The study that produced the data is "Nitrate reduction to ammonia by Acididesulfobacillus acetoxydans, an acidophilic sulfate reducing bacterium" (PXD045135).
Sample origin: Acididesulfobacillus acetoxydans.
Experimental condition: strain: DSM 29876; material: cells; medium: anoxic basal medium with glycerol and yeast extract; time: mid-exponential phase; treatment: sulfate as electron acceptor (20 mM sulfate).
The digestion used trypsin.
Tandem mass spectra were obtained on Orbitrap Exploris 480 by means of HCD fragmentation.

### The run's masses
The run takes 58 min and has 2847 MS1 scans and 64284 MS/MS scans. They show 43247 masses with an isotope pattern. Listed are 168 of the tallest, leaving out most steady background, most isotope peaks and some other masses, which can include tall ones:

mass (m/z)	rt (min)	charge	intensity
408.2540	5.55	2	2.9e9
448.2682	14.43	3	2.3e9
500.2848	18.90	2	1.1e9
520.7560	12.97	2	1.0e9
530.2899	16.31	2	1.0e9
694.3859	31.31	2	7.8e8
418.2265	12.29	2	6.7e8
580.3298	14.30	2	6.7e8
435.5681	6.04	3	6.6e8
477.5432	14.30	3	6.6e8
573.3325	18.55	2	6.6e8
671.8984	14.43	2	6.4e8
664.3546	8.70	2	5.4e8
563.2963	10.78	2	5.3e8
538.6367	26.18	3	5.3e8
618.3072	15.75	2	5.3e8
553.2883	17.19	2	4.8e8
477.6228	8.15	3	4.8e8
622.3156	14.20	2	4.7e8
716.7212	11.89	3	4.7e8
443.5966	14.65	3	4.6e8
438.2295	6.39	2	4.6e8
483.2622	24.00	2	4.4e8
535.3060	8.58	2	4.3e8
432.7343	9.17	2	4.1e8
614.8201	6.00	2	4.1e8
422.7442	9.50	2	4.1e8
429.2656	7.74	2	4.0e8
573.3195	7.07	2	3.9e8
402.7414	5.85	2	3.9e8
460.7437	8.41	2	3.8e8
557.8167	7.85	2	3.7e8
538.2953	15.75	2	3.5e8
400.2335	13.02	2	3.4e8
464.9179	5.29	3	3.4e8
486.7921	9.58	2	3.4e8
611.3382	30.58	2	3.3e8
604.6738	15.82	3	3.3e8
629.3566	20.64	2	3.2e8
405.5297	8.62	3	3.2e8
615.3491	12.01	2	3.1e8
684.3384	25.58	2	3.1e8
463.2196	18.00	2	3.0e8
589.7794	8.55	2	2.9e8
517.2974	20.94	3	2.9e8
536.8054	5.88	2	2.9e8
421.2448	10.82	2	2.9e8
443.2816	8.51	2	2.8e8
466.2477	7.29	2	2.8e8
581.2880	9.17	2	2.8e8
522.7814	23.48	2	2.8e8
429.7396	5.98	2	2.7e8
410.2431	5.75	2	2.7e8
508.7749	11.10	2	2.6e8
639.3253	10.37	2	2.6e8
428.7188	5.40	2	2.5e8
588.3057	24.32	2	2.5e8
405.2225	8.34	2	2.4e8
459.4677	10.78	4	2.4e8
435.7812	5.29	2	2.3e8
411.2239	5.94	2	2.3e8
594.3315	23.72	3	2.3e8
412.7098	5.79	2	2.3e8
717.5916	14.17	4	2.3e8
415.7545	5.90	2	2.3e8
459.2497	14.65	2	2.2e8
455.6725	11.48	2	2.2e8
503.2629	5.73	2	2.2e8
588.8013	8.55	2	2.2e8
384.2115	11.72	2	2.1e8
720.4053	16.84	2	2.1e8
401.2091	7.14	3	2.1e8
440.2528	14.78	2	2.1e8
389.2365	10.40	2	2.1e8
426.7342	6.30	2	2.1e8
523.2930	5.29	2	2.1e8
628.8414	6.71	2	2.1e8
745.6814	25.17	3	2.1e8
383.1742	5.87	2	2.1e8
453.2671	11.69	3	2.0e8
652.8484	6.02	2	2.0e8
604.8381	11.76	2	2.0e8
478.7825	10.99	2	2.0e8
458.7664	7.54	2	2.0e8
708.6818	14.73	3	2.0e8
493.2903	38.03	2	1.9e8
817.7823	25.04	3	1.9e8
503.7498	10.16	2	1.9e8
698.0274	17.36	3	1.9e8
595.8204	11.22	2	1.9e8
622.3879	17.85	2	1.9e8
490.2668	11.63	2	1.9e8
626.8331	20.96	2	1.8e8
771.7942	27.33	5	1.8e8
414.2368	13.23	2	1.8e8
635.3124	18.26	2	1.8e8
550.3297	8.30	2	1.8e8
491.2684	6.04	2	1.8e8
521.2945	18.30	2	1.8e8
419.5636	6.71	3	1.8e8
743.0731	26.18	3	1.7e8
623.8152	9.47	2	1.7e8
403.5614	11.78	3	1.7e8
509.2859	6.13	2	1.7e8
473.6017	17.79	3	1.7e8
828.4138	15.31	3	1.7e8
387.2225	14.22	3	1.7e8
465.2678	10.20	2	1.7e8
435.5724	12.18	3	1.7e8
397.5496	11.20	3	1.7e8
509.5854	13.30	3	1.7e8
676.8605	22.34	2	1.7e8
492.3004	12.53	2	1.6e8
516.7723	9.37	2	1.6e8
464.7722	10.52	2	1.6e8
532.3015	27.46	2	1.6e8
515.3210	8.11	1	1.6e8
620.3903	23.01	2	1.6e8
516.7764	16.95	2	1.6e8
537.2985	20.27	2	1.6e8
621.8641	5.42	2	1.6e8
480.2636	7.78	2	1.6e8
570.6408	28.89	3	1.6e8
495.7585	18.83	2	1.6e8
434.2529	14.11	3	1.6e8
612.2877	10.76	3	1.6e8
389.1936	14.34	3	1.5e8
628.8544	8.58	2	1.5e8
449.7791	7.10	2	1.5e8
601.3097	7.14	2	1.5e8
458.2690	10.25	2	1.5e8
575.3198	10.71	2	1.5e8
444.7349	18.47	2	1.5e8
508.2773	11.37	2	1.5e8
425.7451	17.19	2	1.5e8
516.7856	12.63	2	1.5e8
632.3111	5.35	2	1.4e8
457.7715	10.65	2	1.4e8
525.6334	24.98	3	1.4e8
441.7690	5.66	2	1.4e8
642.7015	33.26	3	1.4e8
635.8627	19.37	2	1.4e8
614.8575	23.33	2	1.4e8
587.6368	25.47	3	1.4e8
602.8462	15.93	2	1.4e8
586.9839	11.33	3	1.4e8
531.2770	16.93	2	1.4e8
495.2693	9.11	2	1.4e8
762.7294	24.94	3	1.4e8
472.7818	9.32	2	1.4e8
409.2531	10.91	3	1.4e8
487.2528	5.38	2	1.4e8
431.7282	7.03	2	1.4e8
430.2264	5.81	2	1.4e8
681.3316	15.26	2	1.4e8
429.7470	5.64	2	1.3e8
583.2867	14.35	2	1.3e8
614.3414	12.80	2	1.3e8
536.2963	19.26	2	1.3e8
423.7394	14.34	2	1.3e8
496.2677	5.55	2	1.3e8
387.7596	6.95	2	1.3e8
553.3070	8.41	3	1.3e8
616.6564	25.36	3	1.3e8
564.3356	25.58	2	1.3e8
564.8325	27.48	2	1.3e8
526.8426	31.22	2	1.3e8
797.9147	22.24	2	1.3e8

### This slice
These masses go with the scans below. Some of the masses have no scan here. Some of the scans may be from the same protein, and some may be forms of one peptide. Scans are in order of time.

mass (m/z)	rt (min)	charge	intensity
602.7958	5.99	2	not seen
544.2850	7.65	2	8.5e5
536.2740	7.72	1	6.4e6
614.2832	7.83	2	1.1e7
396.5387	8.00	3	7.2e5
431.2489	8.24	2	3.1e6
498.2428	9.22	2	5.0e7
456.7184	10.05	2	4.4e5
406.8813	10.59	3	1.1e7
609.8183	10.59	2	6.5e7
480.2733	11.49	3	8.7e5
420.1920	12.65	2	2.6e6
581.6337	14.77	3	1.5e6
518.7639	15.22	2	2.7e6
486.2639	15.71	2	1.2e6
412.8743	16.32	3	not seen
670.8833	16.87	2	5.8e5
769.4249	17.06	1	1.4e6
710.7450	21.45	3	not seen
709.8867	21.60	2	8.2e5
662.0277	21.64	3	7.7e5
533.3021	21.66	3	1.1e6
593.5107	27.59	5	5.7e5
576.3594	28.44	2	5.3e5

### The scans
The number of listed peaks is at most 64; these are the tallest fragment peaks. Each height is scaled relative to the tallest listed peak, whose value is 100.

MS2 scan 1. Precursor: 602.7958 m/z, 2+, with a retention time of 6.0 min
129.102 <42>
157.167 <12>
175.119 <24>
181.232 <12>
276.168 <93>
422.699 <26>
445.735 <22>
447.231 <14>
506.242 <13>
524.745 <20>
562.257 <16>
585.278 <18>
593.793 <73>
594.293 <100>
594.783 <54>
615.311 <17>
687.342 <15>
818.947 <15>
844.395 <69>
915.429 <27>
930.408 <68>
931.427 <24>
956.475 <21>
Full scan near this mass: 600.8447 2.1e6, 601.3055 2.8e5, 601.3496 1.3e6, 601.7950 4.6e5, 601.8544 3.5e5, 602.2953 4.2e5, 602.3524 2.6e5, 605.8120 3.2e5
Possible peptides: no peptide assigned

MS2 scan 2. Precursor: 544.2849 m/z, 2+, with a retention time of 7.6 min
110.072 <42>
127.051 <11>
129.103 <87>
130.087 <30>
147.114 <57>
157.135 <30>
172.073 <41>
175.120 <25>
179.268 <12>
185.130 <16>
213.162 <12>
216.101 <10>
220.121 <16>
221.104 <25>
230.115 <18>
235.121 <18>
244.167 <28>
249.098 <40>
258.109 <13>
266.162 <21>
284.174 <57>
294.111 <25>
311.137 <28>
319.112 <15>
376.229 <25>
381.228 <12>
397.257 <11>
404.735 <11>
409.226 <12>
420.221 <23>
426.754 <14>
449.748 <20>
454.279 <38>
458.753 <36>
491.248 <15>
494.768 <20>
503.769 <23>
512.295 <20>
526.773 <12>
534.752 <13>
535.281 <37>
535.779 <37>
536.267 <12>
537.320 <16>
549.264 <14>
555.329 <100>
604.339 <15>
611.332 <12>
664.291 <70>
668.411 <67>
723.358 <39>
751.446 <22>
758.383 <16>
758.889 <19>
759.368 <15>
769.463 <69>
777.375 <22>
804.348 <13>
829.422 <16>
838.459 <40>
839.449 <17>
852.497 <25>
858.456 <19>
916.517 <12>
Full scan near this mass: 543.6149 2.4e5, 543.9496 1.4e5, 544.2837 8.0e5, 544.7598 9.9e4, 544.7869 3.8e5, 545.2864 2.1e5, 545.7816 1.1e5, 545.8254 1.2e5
Possible peptides: {"GNM[+15.9949]TLTGIHK": "99%"}
Labelled peaks:
147.114 y1+ +K
284.174 y2+ +H
397.257 y3+ +I
454.279 y4+ +G
555.329 y5+ +T
668.411 y6+ +L
769.463 y7+ +T
458.753 y8++ +M[+15.9949]
172.073 b2+ +GN
319.112 b3+ +M[+15.9949]
129.103 y1-H2O+
130.087 y1-NH3+
266.162 y2-H2O+
537.320 y5-H2O+
751.446 y7-H2O+
376.229 y7-H2O++
852.497 y8-CH4SO+
426.754 y8-CH4SO++
449.748 y8-H2O++
535.281 p-H2O++
535.779 p-NH3++
110.072 imm. H

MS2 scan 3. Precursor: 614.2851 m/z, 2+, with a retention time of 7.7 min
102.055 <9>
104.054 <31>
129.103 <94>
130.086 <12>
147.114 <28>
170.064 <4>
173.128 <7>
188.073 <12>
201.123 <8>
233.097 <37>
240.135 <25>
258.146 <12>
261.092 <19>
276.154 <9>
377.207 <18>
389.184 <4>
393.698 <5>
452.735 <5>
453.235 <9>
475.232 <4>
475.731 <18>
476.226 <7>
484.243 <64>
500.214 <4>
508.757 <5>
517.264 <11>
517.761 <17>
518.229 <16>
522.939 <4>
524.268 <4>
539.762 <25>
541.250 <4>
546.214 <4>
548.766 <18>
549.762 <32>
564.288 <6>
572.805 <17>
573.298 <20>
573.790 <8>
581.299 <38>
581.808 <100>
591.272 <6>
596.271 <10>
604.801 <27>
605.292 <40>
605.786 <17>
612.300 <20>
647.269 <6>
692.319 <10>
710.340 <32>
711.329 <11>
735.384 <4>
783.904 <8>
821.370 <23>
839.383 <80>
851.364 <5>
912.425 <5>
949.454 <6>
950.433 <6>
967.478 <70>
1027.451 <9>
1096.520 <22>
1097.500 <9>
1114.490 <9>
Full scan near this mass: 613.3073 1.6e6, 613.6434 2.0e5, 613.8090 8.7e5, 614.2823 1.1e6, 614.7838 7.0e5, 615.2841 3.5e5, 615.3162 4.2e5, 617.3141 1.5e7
Possible peptides: no peptide assigned

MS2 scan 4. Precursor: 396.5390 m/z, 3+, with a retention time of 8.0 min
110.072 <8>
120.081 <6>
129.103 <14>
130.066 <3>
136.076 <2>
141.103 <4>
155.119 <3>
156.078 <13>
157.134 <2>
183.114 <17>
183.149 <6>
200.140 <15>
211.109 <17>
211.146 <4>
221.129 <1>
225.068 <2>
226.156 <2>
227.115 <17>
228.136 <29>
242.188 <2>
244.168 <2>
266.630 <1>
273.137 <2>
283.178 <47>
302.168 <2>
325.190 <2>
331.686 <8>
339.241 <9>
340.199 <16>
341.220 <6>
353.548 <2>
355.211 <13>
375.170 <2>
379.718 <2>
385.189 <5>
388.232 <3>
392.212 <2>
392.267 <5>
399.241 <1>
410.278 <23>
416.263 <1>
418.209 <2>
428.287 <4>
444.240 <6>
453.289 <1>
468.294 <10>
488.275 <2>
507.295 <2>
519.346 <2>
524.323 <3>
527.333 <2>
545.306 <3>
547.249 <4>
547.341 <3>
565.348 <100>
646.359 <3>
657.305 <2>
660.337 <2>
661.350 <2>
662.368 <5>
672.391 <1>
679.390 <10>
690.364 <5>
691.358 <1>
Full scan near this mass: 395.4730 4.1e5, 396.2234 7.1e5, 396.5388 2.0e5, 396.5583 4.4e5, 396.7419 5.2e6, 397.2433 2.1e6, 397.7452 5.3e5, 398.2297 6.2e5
Possible peptides: {"NWSQYHKPK": "90%"}
Labelled peaks:
244.168 y2+ +PK
672.391 y5+ +YHK
444.240 y7++ +SQ
129.103 y1-H2O+
226.156 y2-H2O+
392.212 y6-NH3++
273.137 a2+
110.072 imm. H
136.076 imm. Y
Likely also present: INPLKAH (2+), giving y1+ 156.078, y2+ 227.115, b2+ 228.136, b3+ 325.190, y3+ 355.211, y4+ 468.294, y5+ 565.348, y6+ 679.390

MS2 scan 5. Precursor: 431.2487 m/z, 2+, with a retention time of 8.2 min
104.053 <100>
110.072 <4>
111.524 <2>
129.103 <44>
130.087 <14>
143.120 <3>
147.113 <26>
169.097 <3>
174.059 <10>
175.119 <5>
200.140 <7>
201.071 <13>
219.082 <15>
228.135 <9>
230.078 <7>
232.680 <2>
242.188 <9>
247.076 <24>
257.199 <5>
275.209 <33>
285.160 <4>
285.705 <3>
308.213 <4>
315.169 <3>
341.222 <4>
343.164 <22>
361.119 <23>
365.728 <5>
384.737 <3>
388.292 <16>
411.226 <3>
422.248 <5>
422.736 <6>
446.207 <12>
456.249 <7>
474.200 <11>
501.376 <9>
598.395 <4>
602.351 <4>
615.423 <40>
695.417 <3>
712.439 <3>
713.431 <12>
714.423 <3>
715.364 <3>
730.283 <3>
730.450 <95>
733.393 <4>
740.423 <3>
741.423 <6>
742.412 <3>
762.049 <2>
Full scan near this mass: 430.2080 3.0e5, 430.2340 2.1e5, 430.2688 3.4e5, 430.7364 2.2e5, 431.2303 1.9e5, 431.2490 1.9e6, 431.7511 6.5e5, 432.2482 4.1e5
Possible peptides: {"MDNLIKK": "99%"}
Labelled peaks:
147.113 y1+ +K
275.209 y2+ +K
388.292 y3+ +I
501.376 y4+ +L
615.423 y5+ +N
308.213 y5++
730.450 y6+ +D
365.728 y6++
247.076 b2+ +MD
361.119 b3+ +N
474.200 b4+ +L
129.103 y1-H2O+
130.087 y1-NH3+
257.199 y2-H2O+
598.395 y5-NH3+
712.439 y6-H2O+
713.431 y6-NH3+
219.082 a2+
446.207 a4+
422.248 p-H2O++
422.736 p-NH3++
200.140 NL-CO internal
228.135 NL internal
230.078 DN internal
242.188 IK internal
341.222 NLI internal
343.164 DNL internal
456.249 DNLI internal
104.053 imm. M

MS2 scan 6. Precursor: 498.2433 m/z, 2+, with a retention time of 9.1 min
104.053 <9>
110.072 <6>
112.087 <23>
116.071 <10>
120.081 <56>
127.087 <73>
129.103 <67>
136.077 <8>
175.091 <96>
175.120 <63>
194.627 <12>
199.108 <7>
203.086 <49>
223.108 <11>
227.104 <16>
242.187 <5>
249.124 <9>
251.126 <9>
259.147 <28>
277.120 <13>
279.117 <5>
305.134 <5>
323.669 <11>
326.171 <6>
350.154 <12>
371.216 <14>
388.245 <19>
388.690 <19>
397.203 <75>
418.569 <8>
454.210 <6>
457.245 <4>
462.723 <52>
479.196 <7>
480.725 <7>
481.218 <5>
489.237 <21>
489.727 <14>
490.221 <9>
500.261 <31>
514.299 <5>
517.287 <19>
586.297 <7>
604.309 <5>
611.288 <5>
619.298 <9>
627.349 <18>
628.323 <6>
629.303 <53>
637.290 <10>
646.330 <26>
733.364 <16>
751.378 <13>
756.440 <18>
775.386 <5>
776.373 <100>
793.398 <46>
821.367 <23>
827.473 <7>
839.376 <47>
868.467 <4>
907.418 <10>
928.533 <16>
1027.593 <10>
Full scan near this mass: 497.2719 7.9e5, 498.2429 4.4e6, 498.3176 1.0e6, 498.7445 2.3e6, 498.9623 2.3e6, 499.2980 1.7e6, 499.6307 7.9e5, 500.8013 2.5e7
Possible peptides: {"AMFEEGRR": "99%"}
Labelled peaks:
175.120 y1+ +R
388.245 y3+ +GR
517.287 y4+ +E
259.147 y4++
646.330 y5+ +E
323.669 y5++
793.398 y6+ +F
397.203 y6++
462.723 y7++ +M
203.086 b2+ +AM
350.154 b3+ +F
479.196 b4+ +E
821.367 b7+ +EGR
371.216 y3-NH3+
500.261 y4-NH3+
628.323 y5-H2O+
629.303 y5-NH3+
775.386 y6-H2O+
776.373 y6-NH3+
388.690 y6-NH3++
907.418 y7-NH3+
454.210 y7-NH3++
175.091 a2+
489.237 p-H2O++
489.727 p-NH3++
249.124 FE-CO internal
277.120 FE internal
279.117 MF internal
104.053 imm. M
112.087 imm. R-NH3
120.081 imm. F

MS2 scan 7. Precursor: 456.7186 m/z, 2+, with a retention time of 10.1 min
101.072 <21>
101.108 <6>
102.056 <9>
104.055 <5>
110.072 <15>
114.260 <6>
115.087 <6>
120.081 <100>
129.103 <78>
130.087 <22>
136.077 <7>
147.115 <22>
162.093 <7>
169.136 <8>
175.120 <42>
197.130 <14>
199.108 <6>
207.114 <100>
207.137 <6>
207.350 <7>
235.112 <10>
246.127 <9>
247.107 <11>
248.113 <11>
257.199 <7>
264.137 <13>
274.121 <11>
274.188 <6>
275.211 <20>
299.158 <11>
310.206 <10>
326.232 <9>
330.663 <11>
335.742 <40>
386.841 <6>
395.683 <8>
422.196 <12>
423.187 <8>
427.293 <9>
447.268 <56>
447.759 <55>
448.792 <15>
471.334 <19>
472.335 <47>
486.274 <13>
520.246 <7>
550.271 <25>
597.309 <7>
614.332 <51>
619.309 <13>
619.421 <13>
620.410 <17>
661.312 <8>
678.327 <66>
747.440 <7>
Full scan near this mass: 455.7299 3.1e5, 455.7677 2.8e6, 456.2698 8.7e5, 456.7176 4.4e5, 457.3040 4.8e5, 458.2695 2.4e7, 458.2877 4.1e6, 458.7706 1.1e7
Possible peptides: {"SFQEM[+15.9949]VR": "90%"}
Labelled peaks:
175.120 y1+ +R
274.188 y2+ +V
550.271 y4+ +EM[+15.9949]
678.327 y5+ +Q
235.112 b2+ +SF
614.332 y5-CH4SO+
330.663 y5-H2O++
207.114 a2+
101.072 imm. Q
102.056 imm. E
104.055 imm. M
120.081 imm. F

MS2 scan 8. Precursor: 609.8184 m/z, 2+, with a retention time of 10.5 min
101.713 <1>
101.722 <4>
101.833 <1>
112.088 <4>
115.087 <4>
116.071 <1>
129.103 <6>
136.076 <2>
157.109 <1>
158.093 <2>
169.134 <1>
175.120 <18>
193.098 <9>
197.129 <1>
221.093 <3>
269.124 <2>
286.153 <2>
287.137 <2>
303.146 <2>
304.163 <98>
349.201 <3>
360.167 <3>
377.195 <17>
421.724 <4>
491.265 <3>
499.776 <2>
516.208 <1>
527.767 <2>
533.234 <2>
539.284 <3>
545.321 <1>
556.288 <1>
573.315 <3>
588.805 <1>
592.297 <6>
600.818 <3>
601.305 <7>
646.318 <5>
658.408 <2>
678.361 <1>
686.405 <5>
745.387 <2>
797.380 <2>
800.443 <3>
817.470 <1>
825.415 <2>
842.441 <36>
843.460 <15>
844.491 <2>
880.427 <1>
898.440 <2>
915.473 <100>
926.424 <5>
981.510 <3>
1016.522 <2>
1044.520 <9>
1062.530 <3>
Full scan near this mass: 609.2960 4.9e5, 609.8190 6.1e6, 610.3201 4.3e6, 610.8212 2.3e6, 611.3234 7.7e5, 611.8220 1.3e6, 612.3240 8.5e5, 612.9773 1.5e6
Possible peptides: {"GYRPVINDER": "99%"}
Labelled peaks:
175.120 y1+ +R
304.163 y2+ +E
533.234 y4+ +ND
646.318 y5+ +I
745.387 y6+ +V
842.441 y7+ +P
421.724 y7++
499.776 y8++ +R
221.093 b2+ +GY
377.195 b3+ +R
573.315 b5+ +PV
686.405 b6+ +I
800.443 b7+ +N
915.473 b8+ +D
1044.520 b9+ +E
157.109 y1-H2O+
158.093 y1-NH3+
286.153 y2-H2O+
287.137 y2-NH3+
516.208 y4-NH3+
825.415 y7-NH3+
981.510 y8-NH3+
491.265 y8-NH3++
360.167 b3-NH3+
556.288 b5-NH3+
898.440 b8-NH3+
193.098 a2+
349.201 a3+
545.321 a5+
658.408 a6+
1016.522 a9+
600.818 p-H2O++
601.305 p-NH3++
169.134 PV-CO internal
197.129 PV internal
539.284 PVIND internal
112.088 imm. R-NH3
136.076 imm. Y

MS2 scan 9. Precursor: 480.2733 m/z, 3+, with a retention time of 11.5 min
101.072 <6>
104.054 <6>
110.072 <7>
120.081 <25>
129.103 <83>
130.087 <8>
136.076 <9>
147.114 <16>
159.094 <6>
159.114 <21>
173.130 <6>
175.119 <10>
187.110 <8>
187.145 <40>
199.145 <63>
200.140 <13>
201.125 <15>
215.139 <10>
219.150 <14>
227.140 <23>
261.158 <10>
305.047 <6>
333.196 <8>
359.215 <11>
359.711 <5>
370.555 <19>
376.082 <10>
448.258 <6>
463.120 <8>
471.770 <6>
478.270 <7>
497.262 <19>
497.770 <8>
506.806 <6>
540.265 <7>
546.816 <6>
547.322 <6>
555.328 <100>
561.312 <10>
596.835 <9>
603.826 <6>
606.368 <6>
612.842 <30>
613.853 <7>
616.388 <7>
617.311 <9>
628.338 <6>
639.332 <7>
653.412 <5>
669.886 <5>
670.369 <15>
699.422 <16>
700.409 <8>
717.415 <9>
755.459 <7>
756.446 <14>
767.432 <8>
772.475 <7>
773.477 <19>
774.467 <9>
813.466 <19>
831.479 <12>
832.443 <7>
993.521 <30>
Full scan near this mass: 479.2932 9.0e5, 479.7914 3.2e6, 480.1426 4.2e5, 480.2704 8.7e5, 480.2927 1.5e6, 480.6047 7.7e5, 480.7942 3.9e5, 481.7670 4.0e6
Possible peptides: {"TLDPKVREEVPR": "90%"}
Labelled peaks:
175.119 y1+ +R
506.806 y8++
555.328 y9++ +P
370.555 y9+++
612.842 y10++ +D
215.139 b2+ +TL
546.816 y9-NH3++
187.145 a2+
547.322 y9-NH3++ M+1

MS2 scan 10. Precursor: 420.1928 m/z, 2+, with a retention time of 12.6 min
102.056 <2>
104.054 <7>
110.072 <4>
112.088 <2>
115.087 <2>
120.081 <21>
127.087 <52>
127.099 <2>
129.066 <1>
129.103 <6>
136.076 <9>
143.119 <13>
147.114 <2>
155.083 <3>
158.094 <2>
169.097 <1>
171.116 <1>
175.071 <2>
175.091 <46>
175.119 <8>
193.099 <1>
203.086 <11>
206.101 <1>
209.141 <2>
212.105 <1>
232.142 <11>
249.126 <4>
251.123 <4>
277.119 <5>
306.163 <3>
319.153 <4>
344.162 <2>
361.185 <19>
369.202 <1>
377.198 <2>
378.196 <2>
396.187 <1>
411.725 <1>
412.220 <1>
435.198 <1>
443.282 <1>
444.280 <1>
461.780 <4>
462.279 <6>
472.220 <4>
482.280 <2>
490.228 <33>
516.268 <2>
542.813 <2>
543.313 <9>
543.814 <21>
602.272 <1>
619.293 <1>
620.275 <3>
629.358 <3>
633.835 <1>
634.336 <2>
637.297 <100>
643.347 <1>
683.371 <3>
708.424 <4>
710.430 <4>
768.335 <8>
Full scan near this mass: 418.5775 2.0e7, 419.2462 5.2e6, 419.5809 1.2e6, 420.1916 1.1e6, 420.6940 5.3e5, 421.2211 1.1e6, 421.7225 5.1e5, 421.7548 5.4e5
Relative to scan 6, this peptide measures about 156.10 Da lighter. Recurring here: that scan's b2+ and y1+. Moved by the same mass, divided by the ion's charge: that scan's y3+ to 232.142 (y2+ here), y4+ to 361.185 (y3+ here), y5+ to 490.228 (y4+ here), y6+ to 637.297 (y5+ here), y6++ to 319.153 (y5++ here).
Possible peptides: {"AMFEEGR": "99%"}
Labelled peaks:
175.119 y1+ +R
232.142 y2+ +G
361.185 y3+ +E
490.228 y4+ +E
637.297 y5+ +F
319.153 y5++
768.335 y6+ +M
203.086 b2+ +AM
158.094 y1-NH3+
344.162 y3-NH3+
472.220 y4-H2O+
619.293 y5-H2O+
620.275 y5-NH3+
175.091 a2+
249.126 FE-CO internal
277.119 FE internal
102.056 imm. E
104.054 imm. M
112.088 imm. R-NH3
120.081 imm. F

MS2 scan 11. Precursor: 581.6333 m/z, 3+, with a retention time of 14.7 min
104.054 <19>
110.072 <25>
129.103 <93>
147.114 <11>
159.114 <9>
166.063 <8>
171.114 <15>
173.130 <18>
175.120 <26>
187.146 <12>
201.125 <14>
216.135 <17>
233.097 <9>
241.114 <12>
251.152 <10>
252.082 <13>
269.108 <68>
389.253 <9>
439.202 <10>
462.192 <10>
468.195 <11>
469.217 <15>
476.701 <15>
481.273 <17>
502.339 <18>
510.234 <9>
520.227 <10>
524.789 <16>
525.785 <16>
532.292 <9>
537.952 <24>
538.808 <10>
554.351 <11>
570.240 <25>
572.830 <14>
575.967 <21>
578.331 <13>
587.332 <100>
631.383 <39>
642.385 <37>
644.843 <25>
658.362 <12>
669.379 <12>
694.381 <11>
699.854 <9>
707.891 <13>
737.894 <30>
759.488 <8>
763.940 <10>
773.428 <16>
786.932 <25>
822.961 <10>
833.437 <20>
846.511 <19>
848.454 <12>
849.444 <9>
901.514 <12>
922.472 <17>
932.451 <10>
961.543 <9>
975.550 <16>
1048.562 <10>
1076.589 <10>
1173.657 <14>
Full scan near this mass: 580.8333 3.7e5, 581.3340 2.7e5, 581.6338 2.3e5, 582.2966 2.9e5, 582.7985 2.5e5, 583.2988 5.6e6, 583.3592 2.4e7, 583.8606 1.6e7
Possible peptides: {"MHSVDPTESKEILTR": "99%"}
Labelled peaks:
175.120 y1+ +R
389.253 y3+ +LT
502.339 y4+ +I
631.383 y5+ +E
846.511 y7+ +SK
975.550 y8+ +E
538.808 y9++ +T
1173.657 y10+ +P
587.332 y10++
644.843 y11++ +D
694.381 y12++ +V
737.894 y13++ +S
537.952 y14+++ +H
269.108 b2+ +MH
570.240 b5+ +SVD
578.331 y10-H2O++
241.114 a2+
216.135 SK internal
104.054 imm. M
110.072 imm. H

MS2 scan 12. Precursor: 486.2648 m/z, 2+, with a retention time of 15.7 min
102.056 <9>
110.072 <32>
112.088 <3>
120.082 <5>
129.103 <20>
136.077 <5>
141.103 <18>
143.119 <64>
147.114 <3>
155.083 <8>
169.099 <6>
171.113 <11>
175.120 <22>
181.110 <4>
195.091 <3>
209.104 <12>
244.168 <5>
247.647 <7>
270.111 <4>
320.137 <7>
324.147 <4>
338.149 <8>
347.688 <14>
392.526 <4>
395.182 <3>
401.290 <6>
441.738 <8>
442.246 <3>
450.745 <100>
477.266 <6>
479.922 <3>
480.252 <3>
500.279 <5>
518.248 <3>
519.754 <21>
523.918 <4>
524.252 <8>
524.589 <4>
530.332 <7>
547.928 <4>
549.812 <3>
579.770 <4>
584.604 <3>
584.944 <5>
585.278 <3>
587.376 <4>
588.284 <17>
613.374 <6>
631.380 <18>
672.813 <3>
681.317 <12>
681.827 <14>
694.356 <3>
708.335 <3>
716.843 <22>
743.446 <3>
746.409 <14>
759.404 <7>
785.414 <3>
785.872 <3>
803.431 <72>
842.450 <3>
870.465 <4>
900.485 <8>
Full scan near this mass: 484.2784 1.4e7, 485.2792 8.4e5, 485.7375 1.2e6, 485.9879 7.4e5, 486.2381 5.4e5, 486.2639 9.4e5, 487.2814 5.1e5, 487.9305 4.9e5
Possible peptides: {"APGDTELLR": "99%"}
Labelled peaks:
175.120 y1+ +R
401.290 y3+ +LL
530.332 y4+ +E
631.380 y5+ +T
746.409 y6+ +D
803.431 y7+ +G
900.485 y8+ +P
450.745 y8++
169.099 b2+ +AP
613.374 y5-H2O+
785.414 y7-H2O+
441.738 y8-H2O++
141.103 a2+
155.083 PG internal
270.111 PGD internal
102.056 imm. E
112.088 imm. R-NH3

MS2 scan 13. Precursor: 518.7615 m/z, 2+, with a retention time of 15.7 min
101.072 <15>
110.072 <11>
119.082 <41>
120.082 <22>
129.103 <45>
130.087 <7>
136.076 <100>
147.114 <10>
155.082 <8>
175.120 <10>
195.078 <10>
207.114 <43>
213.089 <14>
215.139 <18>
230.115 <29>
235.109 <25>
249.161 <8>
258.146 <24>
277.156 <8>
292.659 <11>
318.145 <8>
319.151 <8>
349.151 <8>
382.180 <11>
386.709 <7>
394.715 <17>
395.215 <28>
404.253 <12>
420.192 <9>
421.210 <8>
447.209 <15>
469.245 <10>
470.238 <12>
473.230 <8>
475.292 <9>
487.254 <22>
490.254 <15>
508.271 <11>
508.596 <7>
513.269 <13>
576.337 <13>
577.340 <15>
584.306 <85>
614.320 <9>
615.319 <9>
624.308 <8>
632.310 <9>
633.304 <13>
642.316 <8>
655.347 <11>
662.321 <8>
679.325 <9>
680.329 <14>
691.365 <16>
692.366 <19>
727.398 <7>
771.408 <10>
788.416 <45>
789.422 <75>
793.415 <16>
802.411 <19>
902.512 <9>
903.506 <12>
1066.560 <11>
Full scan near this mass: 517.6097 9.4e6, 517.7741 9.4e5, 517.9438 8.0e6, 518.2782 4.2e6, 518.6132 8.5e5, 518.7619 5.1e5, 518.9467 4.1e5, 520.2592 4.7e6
Possible peptides: {"AYFAPPDQK": "99%"}
Labelled peaks:
147.114 y1+ +K
487.254 y4+ +PDQ
584.306 y5+ +P
292.659 y5++
655.347 y6+ +A
802.411 y7+ +F
235.109 b2+ +AY
382.180 b3+ +F
129.103 y1-H2O+
130.087 y1-NH3+
258.146 y2-NH3+
469.245 y4-H2O+
207.114 a2+
101.072 imm. Q
120.082 imm. F
136.076 imm. Y
Likely also present: TQSGIYLPDTAKEK (3+), giving b2+ 230.115, y3+ 404.253, y4+ 475.292, y5+ 576.337, y6+ 691.365, y7+ 788.416

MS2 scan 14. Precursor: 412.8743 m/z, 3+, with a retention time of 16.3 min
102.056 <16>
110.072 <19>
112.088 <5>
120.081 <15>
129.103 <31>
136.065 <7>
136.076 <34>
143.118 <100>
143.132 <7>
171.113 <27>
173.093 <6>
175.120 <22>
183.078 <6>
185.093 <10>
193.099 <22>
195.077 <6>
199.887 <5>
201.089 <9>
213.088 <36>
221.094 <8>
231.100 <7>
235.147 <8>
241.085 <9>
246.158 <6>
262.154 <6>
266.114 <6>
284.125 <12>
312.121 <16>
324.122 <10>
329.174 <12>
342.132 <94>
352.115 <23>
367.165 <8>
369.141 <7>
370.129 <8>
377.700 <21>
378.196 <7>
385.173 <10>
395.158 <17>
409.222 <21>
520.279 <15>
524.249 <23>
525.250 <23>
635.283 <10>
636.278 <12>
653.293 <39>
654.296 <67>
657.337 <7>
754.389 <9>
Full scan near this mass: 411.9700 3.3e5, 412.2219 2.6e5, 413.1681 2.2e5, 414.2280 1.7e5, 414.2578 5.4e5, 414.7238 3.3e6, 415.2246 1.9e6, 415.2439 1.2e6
Possible peptides: {"GYVYPHHHAR": "99%"}
Labelled peaks:
175.120 y1+ +R
246.158 y2+ +A
520.279 y4+ +HH
657.337 y5+ +H
329.174 y5++
754.389 y6+ +P
377.700 y6++
221.094 b2+ +GY
193.099 a2+
110.072 imm. H
112.088 imm. R-NH3
136.076 imm. Y

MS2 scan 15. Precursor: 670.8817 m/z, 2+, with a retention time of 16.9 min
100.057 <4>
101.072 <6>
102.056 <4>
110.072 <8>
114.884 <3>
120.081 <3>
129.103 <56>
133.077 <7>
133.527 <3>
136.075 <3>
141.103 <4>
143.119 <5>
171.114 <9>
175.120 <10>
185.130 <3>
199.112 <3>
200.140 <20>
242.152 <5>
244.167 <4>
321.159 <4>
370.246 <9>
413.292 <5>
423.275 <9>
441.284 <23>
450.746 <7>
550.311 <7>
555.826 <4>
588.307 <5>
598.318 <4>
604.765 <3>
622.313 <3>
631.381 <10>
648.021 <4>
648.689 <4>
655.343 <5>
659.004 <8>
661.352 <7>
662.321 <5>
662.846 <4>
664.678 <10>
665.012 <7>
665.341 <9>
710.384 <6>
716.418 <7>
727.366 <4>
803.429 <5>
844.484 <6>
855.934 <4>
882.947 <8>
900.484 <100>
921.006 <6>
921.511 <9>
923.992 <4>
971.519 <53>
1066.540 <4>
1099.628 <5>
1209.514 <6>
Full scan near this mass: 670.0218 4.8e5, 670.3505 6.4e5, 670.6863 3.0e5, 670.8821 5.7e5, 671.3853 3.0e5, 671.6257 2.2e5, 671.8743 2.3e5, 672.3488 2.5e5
Compared with scan 12, this peptide measures about 369.23 Da heavier. The peaks in common include that scan's y1+, y5+, y7+, y8+ and y8++.
Possible peptides: {"GLAKAPGDTELLR": "99%"}
Labelled peaks:
175.120 y1+ +R
631.381 y5+
803.429 y7+ +GD
900.484 y8+ +P
450.746 y8++
971.519 y9+ +A
550.311 y10++ +K
171.114 b2+ +GL
242.152 b3+ +A
370.246 b4+ +K
441.284 b5+ +A
710.384 b8+ +PGD
423.275 b5-H2O+
143.119 a2+
413.292 a5+
185.130 LA internal
200.140 AK internal
102.056 imm. E

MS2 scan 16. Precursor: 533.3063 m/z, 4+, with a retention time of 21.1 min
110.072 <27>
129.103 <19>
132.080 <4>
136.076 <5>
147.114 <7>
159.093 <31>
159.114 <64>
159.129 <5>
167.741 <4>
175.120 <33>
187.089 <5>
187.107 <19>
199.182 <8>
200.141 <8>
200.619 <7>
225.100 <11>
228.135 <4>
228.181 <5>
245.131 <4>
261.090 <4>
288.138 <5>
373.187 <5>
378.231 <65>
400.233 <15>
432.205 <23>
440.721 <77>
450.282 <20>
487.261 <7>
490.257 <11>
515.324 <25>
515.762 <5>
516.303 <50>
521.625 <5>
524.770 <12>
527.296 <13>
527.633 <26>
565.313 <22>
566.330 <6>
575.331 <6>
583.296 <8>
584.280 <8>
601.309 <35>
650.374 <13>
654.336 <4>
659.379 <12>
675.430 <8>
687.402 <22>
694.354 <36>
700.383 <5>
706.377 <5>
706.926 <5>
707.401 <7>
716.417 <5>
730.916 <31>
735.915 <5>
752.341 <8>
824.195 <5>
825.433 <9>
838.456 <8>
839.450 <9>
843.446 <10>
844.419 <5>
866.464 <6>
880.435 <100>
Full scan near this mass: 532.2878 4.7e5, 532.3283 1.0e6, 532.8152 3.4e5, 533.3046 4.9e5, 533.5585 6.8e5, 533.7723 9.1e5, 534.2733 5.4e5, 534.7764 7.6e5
Possible peptides: {"QVLTEKHLISPALVNSPAGR": "90%"}
Labelled peaks:
175.120 y1+ +R
400.233 y4+ +PAG
200.619 y4++
487.261 y5+ +S
601.309 y6+ +N
700.383 y7+ +V
716.417 y14++
228.135 b2+ +QV
575.331 b10++
659.379 b12++ +PA
583.296 y6-H2O+
584.280 y6-NH3+
566.330 b10-H2O++
650.374 b12-H2O++
706.926 b13-H2O++
707.401 b13-NH3++
200.141 a2+
110.072 imm. H

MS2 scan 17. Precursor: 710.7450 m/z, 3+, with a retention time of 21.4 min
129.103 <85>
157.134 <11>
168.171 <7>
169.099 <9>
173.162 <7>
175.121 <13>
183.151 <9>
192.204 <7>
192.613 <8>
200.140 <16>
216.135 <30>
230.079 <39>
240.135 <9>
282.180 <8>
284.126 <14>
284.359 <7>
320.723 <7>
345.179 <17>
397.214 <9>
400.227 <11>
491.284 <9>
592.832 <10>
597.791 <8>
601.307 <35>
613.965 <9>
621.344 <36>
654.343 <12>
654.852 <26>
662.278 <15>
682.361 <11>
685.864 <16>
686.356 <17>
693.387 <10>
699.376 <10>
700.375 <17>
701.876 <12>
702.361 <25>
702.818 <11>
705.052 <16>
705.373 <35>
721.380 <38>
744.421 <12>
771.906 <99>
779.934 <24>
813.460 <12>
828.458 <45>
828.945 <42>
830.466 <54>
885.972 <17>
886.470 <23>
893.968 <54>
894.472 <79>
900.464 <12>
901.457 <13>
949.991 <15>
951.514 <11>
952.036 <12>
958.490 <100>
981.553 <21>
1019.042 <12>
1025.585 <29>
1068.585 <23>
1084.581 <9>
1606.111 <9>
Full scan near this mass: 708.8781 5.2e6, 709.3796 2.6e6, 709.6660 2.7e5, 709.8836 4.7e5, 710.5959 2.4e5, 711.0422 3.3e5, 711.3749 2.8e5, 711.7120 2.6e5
Same neutral mass as scan 16, at another charge and at about the same time. Shared peaks include scan 16's y1+, y4+, y6+ and y7+.
Possible peptides: {"QVLTEKHLISPALVNSPAGR": "90%"}
Labelled peaks:
175.121 y1+ +R
400.227 y4+ +PAG
601.307 y6+ +NS
700.375 y7+ +V
813.460 y8+ +L
981.553 y10+ +PA
491.284 y10++
1068.585 y11+ +S
952.036 y18++
682.361 y7-H2O+
200.140 a2+

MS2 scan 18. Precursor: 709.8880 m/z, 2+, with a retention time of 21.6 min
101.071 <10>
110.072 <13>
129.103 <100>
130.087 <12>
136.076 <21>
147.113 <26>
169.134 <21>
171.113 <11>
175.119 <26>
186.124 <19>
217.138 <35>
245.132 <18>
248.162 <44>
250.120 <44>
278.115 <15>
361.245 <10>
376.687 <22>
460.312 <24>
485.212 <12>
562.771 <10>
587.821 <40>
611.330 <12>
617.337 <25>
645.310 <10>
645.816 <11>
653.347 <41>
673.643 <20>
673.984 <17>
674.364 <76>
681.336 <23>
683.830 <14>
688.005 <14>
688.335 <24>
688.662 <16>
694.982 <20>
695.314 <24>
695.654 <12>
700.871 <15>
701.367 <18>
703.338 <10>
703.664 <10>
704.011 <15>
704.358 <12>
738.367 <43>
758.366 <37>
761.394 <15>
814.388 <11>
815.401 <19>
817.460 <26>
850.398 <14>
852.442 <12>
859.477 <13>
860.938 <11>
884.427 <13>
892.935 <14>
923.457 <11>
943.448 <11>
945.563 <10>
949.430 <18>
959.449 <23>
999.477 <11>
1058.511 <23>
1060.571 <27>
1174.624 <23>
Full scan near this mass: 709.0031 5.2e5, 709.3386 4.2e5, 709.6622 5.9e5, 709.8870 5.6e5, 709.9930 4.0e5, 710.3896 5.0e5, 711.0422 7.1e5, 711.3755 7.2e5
Possible peptides: {"LMNDKEIDVLTK": "99%"}
Labelled peaks:
147.113 y1+ +K
248.162 y2+ +T
361.245 y3+ +L
460.312 y4+ +V
817.460 y7+ +EID
945.563 y8+ +K
1174.624 y10+ +ND
587.821 y10++
653.347 y11++ +M
245.132 b2+ +LM
959.449 b8+
1058.511 b9+ +V
129.103 y1-H2O+
130.087 y1-NH3+
217.138 a2+
700.871 p-H2O++
701.367 p-NH3++

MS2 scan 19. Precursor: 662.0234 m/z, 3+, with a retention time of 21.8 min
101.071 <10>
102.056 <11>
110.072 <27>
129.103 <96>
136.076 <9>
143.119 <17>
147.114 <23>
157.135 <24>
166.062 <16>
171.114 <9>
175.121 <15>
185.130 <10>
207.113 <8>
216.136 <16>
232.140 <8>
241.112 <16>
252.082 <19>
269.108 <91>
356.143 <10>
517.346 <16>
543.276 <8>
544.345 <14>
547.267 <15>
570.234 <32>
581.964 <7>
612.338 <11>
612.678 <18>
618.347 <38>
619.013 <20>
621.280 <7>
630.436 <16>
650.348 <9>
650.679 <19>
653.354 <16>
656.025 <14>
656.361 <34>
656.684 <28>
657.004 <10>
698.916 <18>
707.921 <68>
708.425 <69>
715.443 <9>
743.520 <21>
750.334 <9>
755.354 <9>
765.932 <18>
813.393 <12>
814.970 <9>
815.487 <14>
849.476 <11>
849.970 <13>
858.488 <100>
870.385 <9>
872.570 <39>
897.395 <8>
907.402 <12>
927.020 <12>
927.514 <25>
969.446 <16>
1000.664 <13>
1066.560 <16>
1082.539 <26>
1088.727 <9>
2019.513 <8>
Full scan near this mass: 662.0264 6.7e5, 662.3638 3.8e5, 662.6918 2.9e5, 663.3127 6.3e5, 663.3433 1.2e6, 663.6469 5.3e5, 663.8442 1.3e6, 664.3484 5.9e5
Compared with scan 11, the neutral mass is about 241.17 Da heavier. Shared peaks include that scan's b2+ and b5+. Moved by the same mass, divided by the ion's charge: that scan's y3+ to 630.436 (y5+ here), y4+ to 743.520 (y6+ here), y5+ to 872.570 (y7+ here), y10++ to 707.921 (y12++ here), y12++ to 814.970 (y14++ here).
Possible peptides: {"MHSVDPTESKEILTRLK": "99%"}
Labelled peaks:
147.114 y1+ +K
517.346 y4+ +TRL
630.436 y5+ +L
743.520 y6+ +I
872.570 y7+ +E
1000.664 y8+ +K
544.345 y9++ +S
707.921 y12++ +PTE
814.970 y14++ +VD
858.488 y15++ +S
927.020 y16++ +H
618.347 y16+++
269.108 b2+ +MH
356.143 b3+ +S
570.234 b5+ +VD
897.395 b8+ +PTE
621.280 b11++ +SKE
129.103 y1-H2O+
698.916 y12-H2O++
849.476 y15-H2O++
849.970 y15-NH3++
750.334 b7-H2O+
241.112 a2+
656.025 p-H2O+++
656.361 p-NH3+++
216.136 SK internal
102.056 imm. E
110.072 imm. H
708.425 y12++ M+1
927.514 y16++ M+1

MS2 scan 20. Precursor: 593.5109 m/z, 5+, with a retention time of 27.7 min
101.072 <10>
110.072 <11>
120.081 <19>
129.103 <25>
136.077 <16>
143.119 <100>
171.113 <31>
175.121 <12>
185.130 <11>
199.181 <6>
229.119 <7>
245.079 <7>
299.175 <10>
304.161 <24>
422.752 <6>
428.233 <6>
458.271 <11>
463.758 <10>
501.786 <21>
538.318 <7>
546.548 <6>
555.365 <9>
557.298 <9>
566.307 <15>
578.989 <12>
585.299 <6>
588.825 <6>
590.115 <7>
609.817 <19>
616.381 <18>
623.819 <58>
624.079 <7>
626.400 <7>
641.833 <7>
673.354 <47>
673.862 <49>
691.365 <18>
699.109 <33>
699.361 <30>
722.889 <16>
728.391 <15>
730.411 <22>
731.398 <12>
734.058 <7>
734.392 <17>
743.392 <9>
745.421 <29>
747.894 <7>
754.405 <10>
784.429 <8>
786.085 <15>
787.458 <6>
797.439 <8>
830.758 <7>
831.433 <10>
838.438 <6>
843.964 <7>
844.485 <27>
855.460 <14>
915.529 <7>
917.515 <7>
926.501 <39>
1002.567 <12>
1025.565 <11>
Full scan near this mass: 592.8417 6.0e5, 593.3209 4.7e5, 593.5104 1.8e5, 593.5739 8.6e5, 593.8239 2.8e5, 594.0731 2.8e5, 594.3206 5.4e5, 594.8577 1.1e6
Possible peptides: {"GITEAHGATYEFNIIKGYRPVINDER": "90%"}
Labelled peaks:
175.121 y1+ +R
304.161 y2+ +E
609.817 y10++
673.862 y11++ +K
730.411 y12++ +I
843.964 y14++ +NI
917.515 y15++ +F
831.433 y21+++
171.113 b2+ +GI
143.119 a2+
110.072 imm. H
120.081 imm. F
136.077 imm. Y

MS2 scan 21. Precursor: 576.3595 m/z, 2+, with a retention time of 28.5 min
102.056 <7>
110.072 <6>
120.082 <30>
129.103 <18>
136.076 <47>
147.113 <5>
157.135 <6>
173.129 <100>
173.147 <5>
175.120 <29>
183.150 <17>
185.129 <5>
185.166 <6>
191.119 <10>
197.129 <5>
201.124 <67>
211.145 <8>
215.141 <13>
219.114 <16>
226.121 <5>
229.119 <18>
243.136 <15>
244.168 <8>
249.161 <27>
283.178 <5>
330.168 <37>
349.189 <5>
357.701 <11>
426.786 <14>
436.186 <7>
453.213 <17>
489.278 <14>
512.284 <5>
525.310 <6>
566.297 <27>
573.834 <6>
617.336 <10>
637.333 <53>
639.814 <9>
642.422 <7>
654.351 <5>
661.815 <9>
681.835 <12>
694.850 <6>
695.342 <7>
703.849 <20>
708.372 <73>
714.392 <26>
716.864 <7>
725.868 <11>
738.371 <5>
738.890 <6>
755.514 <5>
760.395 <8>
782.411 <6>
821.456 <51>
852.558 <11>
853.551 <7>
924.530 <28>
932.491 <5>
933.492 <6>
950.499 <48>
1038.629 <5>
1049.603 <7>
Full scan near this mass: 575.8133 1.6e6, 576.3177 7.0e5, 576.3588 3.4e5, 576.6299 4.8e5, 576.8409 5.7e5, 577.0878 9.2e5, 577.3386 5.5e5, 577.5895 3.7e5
Possible peptides: {"LDAPILLTAPK": "90%"}
Labelled peaks:
147.113 y1+ +K
244.168 y2+ +P
642.422 y6+
755.514 y7+ +I
852.558 y8+ +P
426.786 y8++
1038.629 y10+ +DA
229.119 b2+ +LD
129.103 y1-H2O+
201.124 a2+
Likely also present: SLELAAIYDR (2+), giving y1+ 175.120, b3+ 330.168, y3+ 453.213, y4+ 566.297, y5+ 637.333, y6+ 708.372, y7+ 821.456, y8+ 950.499

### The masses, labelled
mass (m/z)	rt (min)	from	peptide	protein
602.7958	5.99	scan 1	unknown	-
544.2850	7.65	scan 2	GNM[+15.9949]TLTGIHK	Sporulation protein YabP (A0A8S0WE71)
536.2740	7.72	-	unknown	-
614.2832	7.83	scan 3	unknown	-
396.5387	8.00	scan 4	NWSQYHKPK	Predicted pyrophosphatase (A0A8S0XCG6)
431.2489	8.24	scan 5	MDNLIKK	Predicted pyrophosphatase (A0A8S0XCG6)
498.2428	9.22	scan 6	AMFEEGRR	Aminotransferase (A0A8S0WNT7)
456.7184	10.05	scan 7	SFQEM[+15.9949]VR	VWA containing CoxE protein (A0A8S0W9V6)
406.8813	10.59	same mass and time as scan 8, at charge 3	GYRPVINDER	N-acyl-L-amino acid amidohydrolase (A0A8S0X6S2)
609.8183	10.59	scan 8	GYRPVINDER	N-acyl-L-amino acid amidohydrolase (A0A8S0X6S2)
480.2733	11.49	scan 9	TLDPKVREEVPR	N-acyl-L-amino acid amidohydrolase (A0A8S0X6S2)
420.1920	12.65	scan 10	AMFEEGR	Aminotransferase (A0A8S0WNT7)
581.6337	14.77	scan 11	MHSVDPTESKEILTR	Metal-sensitive transcriptional repressor (A0A8S0XCA2)
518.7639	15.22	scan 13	AYFAPPDQK	VWA containing CoxE protein (A0A8S0W9V6)
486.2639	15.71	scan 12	APGDTELLR	carB
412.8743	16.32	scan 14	GYVYPHHHAR	N-acyl-L-amino acid amidohydrolase (A0A8S0X6S2)
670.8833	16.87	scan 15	GLAKAPGDTELLR	carB
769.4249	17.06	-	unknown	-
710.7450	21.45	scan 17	QVLTEKHLISPALVNSPAGR	mcsB
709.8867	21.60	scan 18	LMNDKEIDVLTK	Transcriptional regulator Spx (A0A8S0WEM1)
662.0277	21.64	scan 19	MHSVDPTESKEILTRLK	Metal-sensitive transcriptional repressor (A0A8S0XCA2)
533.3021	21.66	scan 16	QVLTEKHLISPALVNSPAGR	mcsB
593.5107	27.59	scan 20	GITEAHGATYEFNIIKGYRPVINDER	N-acyl-L-amino acid amidohydrolase (A0A8S0X6S2)
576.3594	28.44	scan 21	LDAPILLTAPK	Lytic transglycosylase catalytic (A0A8S0XVF8)

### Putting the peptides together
- Scans 4 and 5: 2 peptides of Predicted pyrophosphatase (DEACI_2815, A0A8S0XCG6). These scans cover residues 1-7 and 16-24 of its 109 residues.
- Scans 6 and 10: 2 peptides of Aminotransferase (DEACI_0575, A0A8S0WNT7). These scans cover residues 18-25 of its 394 residues.
- Scans 7 and 13: 2 peptides of VWA containing CoxE protein (DEACI_0221, A0A8S0W9V6). These scans cover residues 72-80 and 330-336 of its 445 residues.
- Scans 8, 9, 14 and 20: 4 peptides of N-acyl-L-amino acid amidohydrolase (DEACI_0801, A0A8S0X6S2). These scans cover residues 313-324, 332-357 and 409-418 of its 445 residues.
- Scans 11 and 19: 2 peptides of Metal-sensitive transcriptional repressor (DEACI_2022, A0A8S0XCA2). These scans cover residues 1-17 of its 92 residues.
- Scans 12 and 15: 2 peptides of Carbamoyl phosphate synthase large chain (carB, A0A8S0XCU6). These scans cover residues 470-482 of its 1058 residues.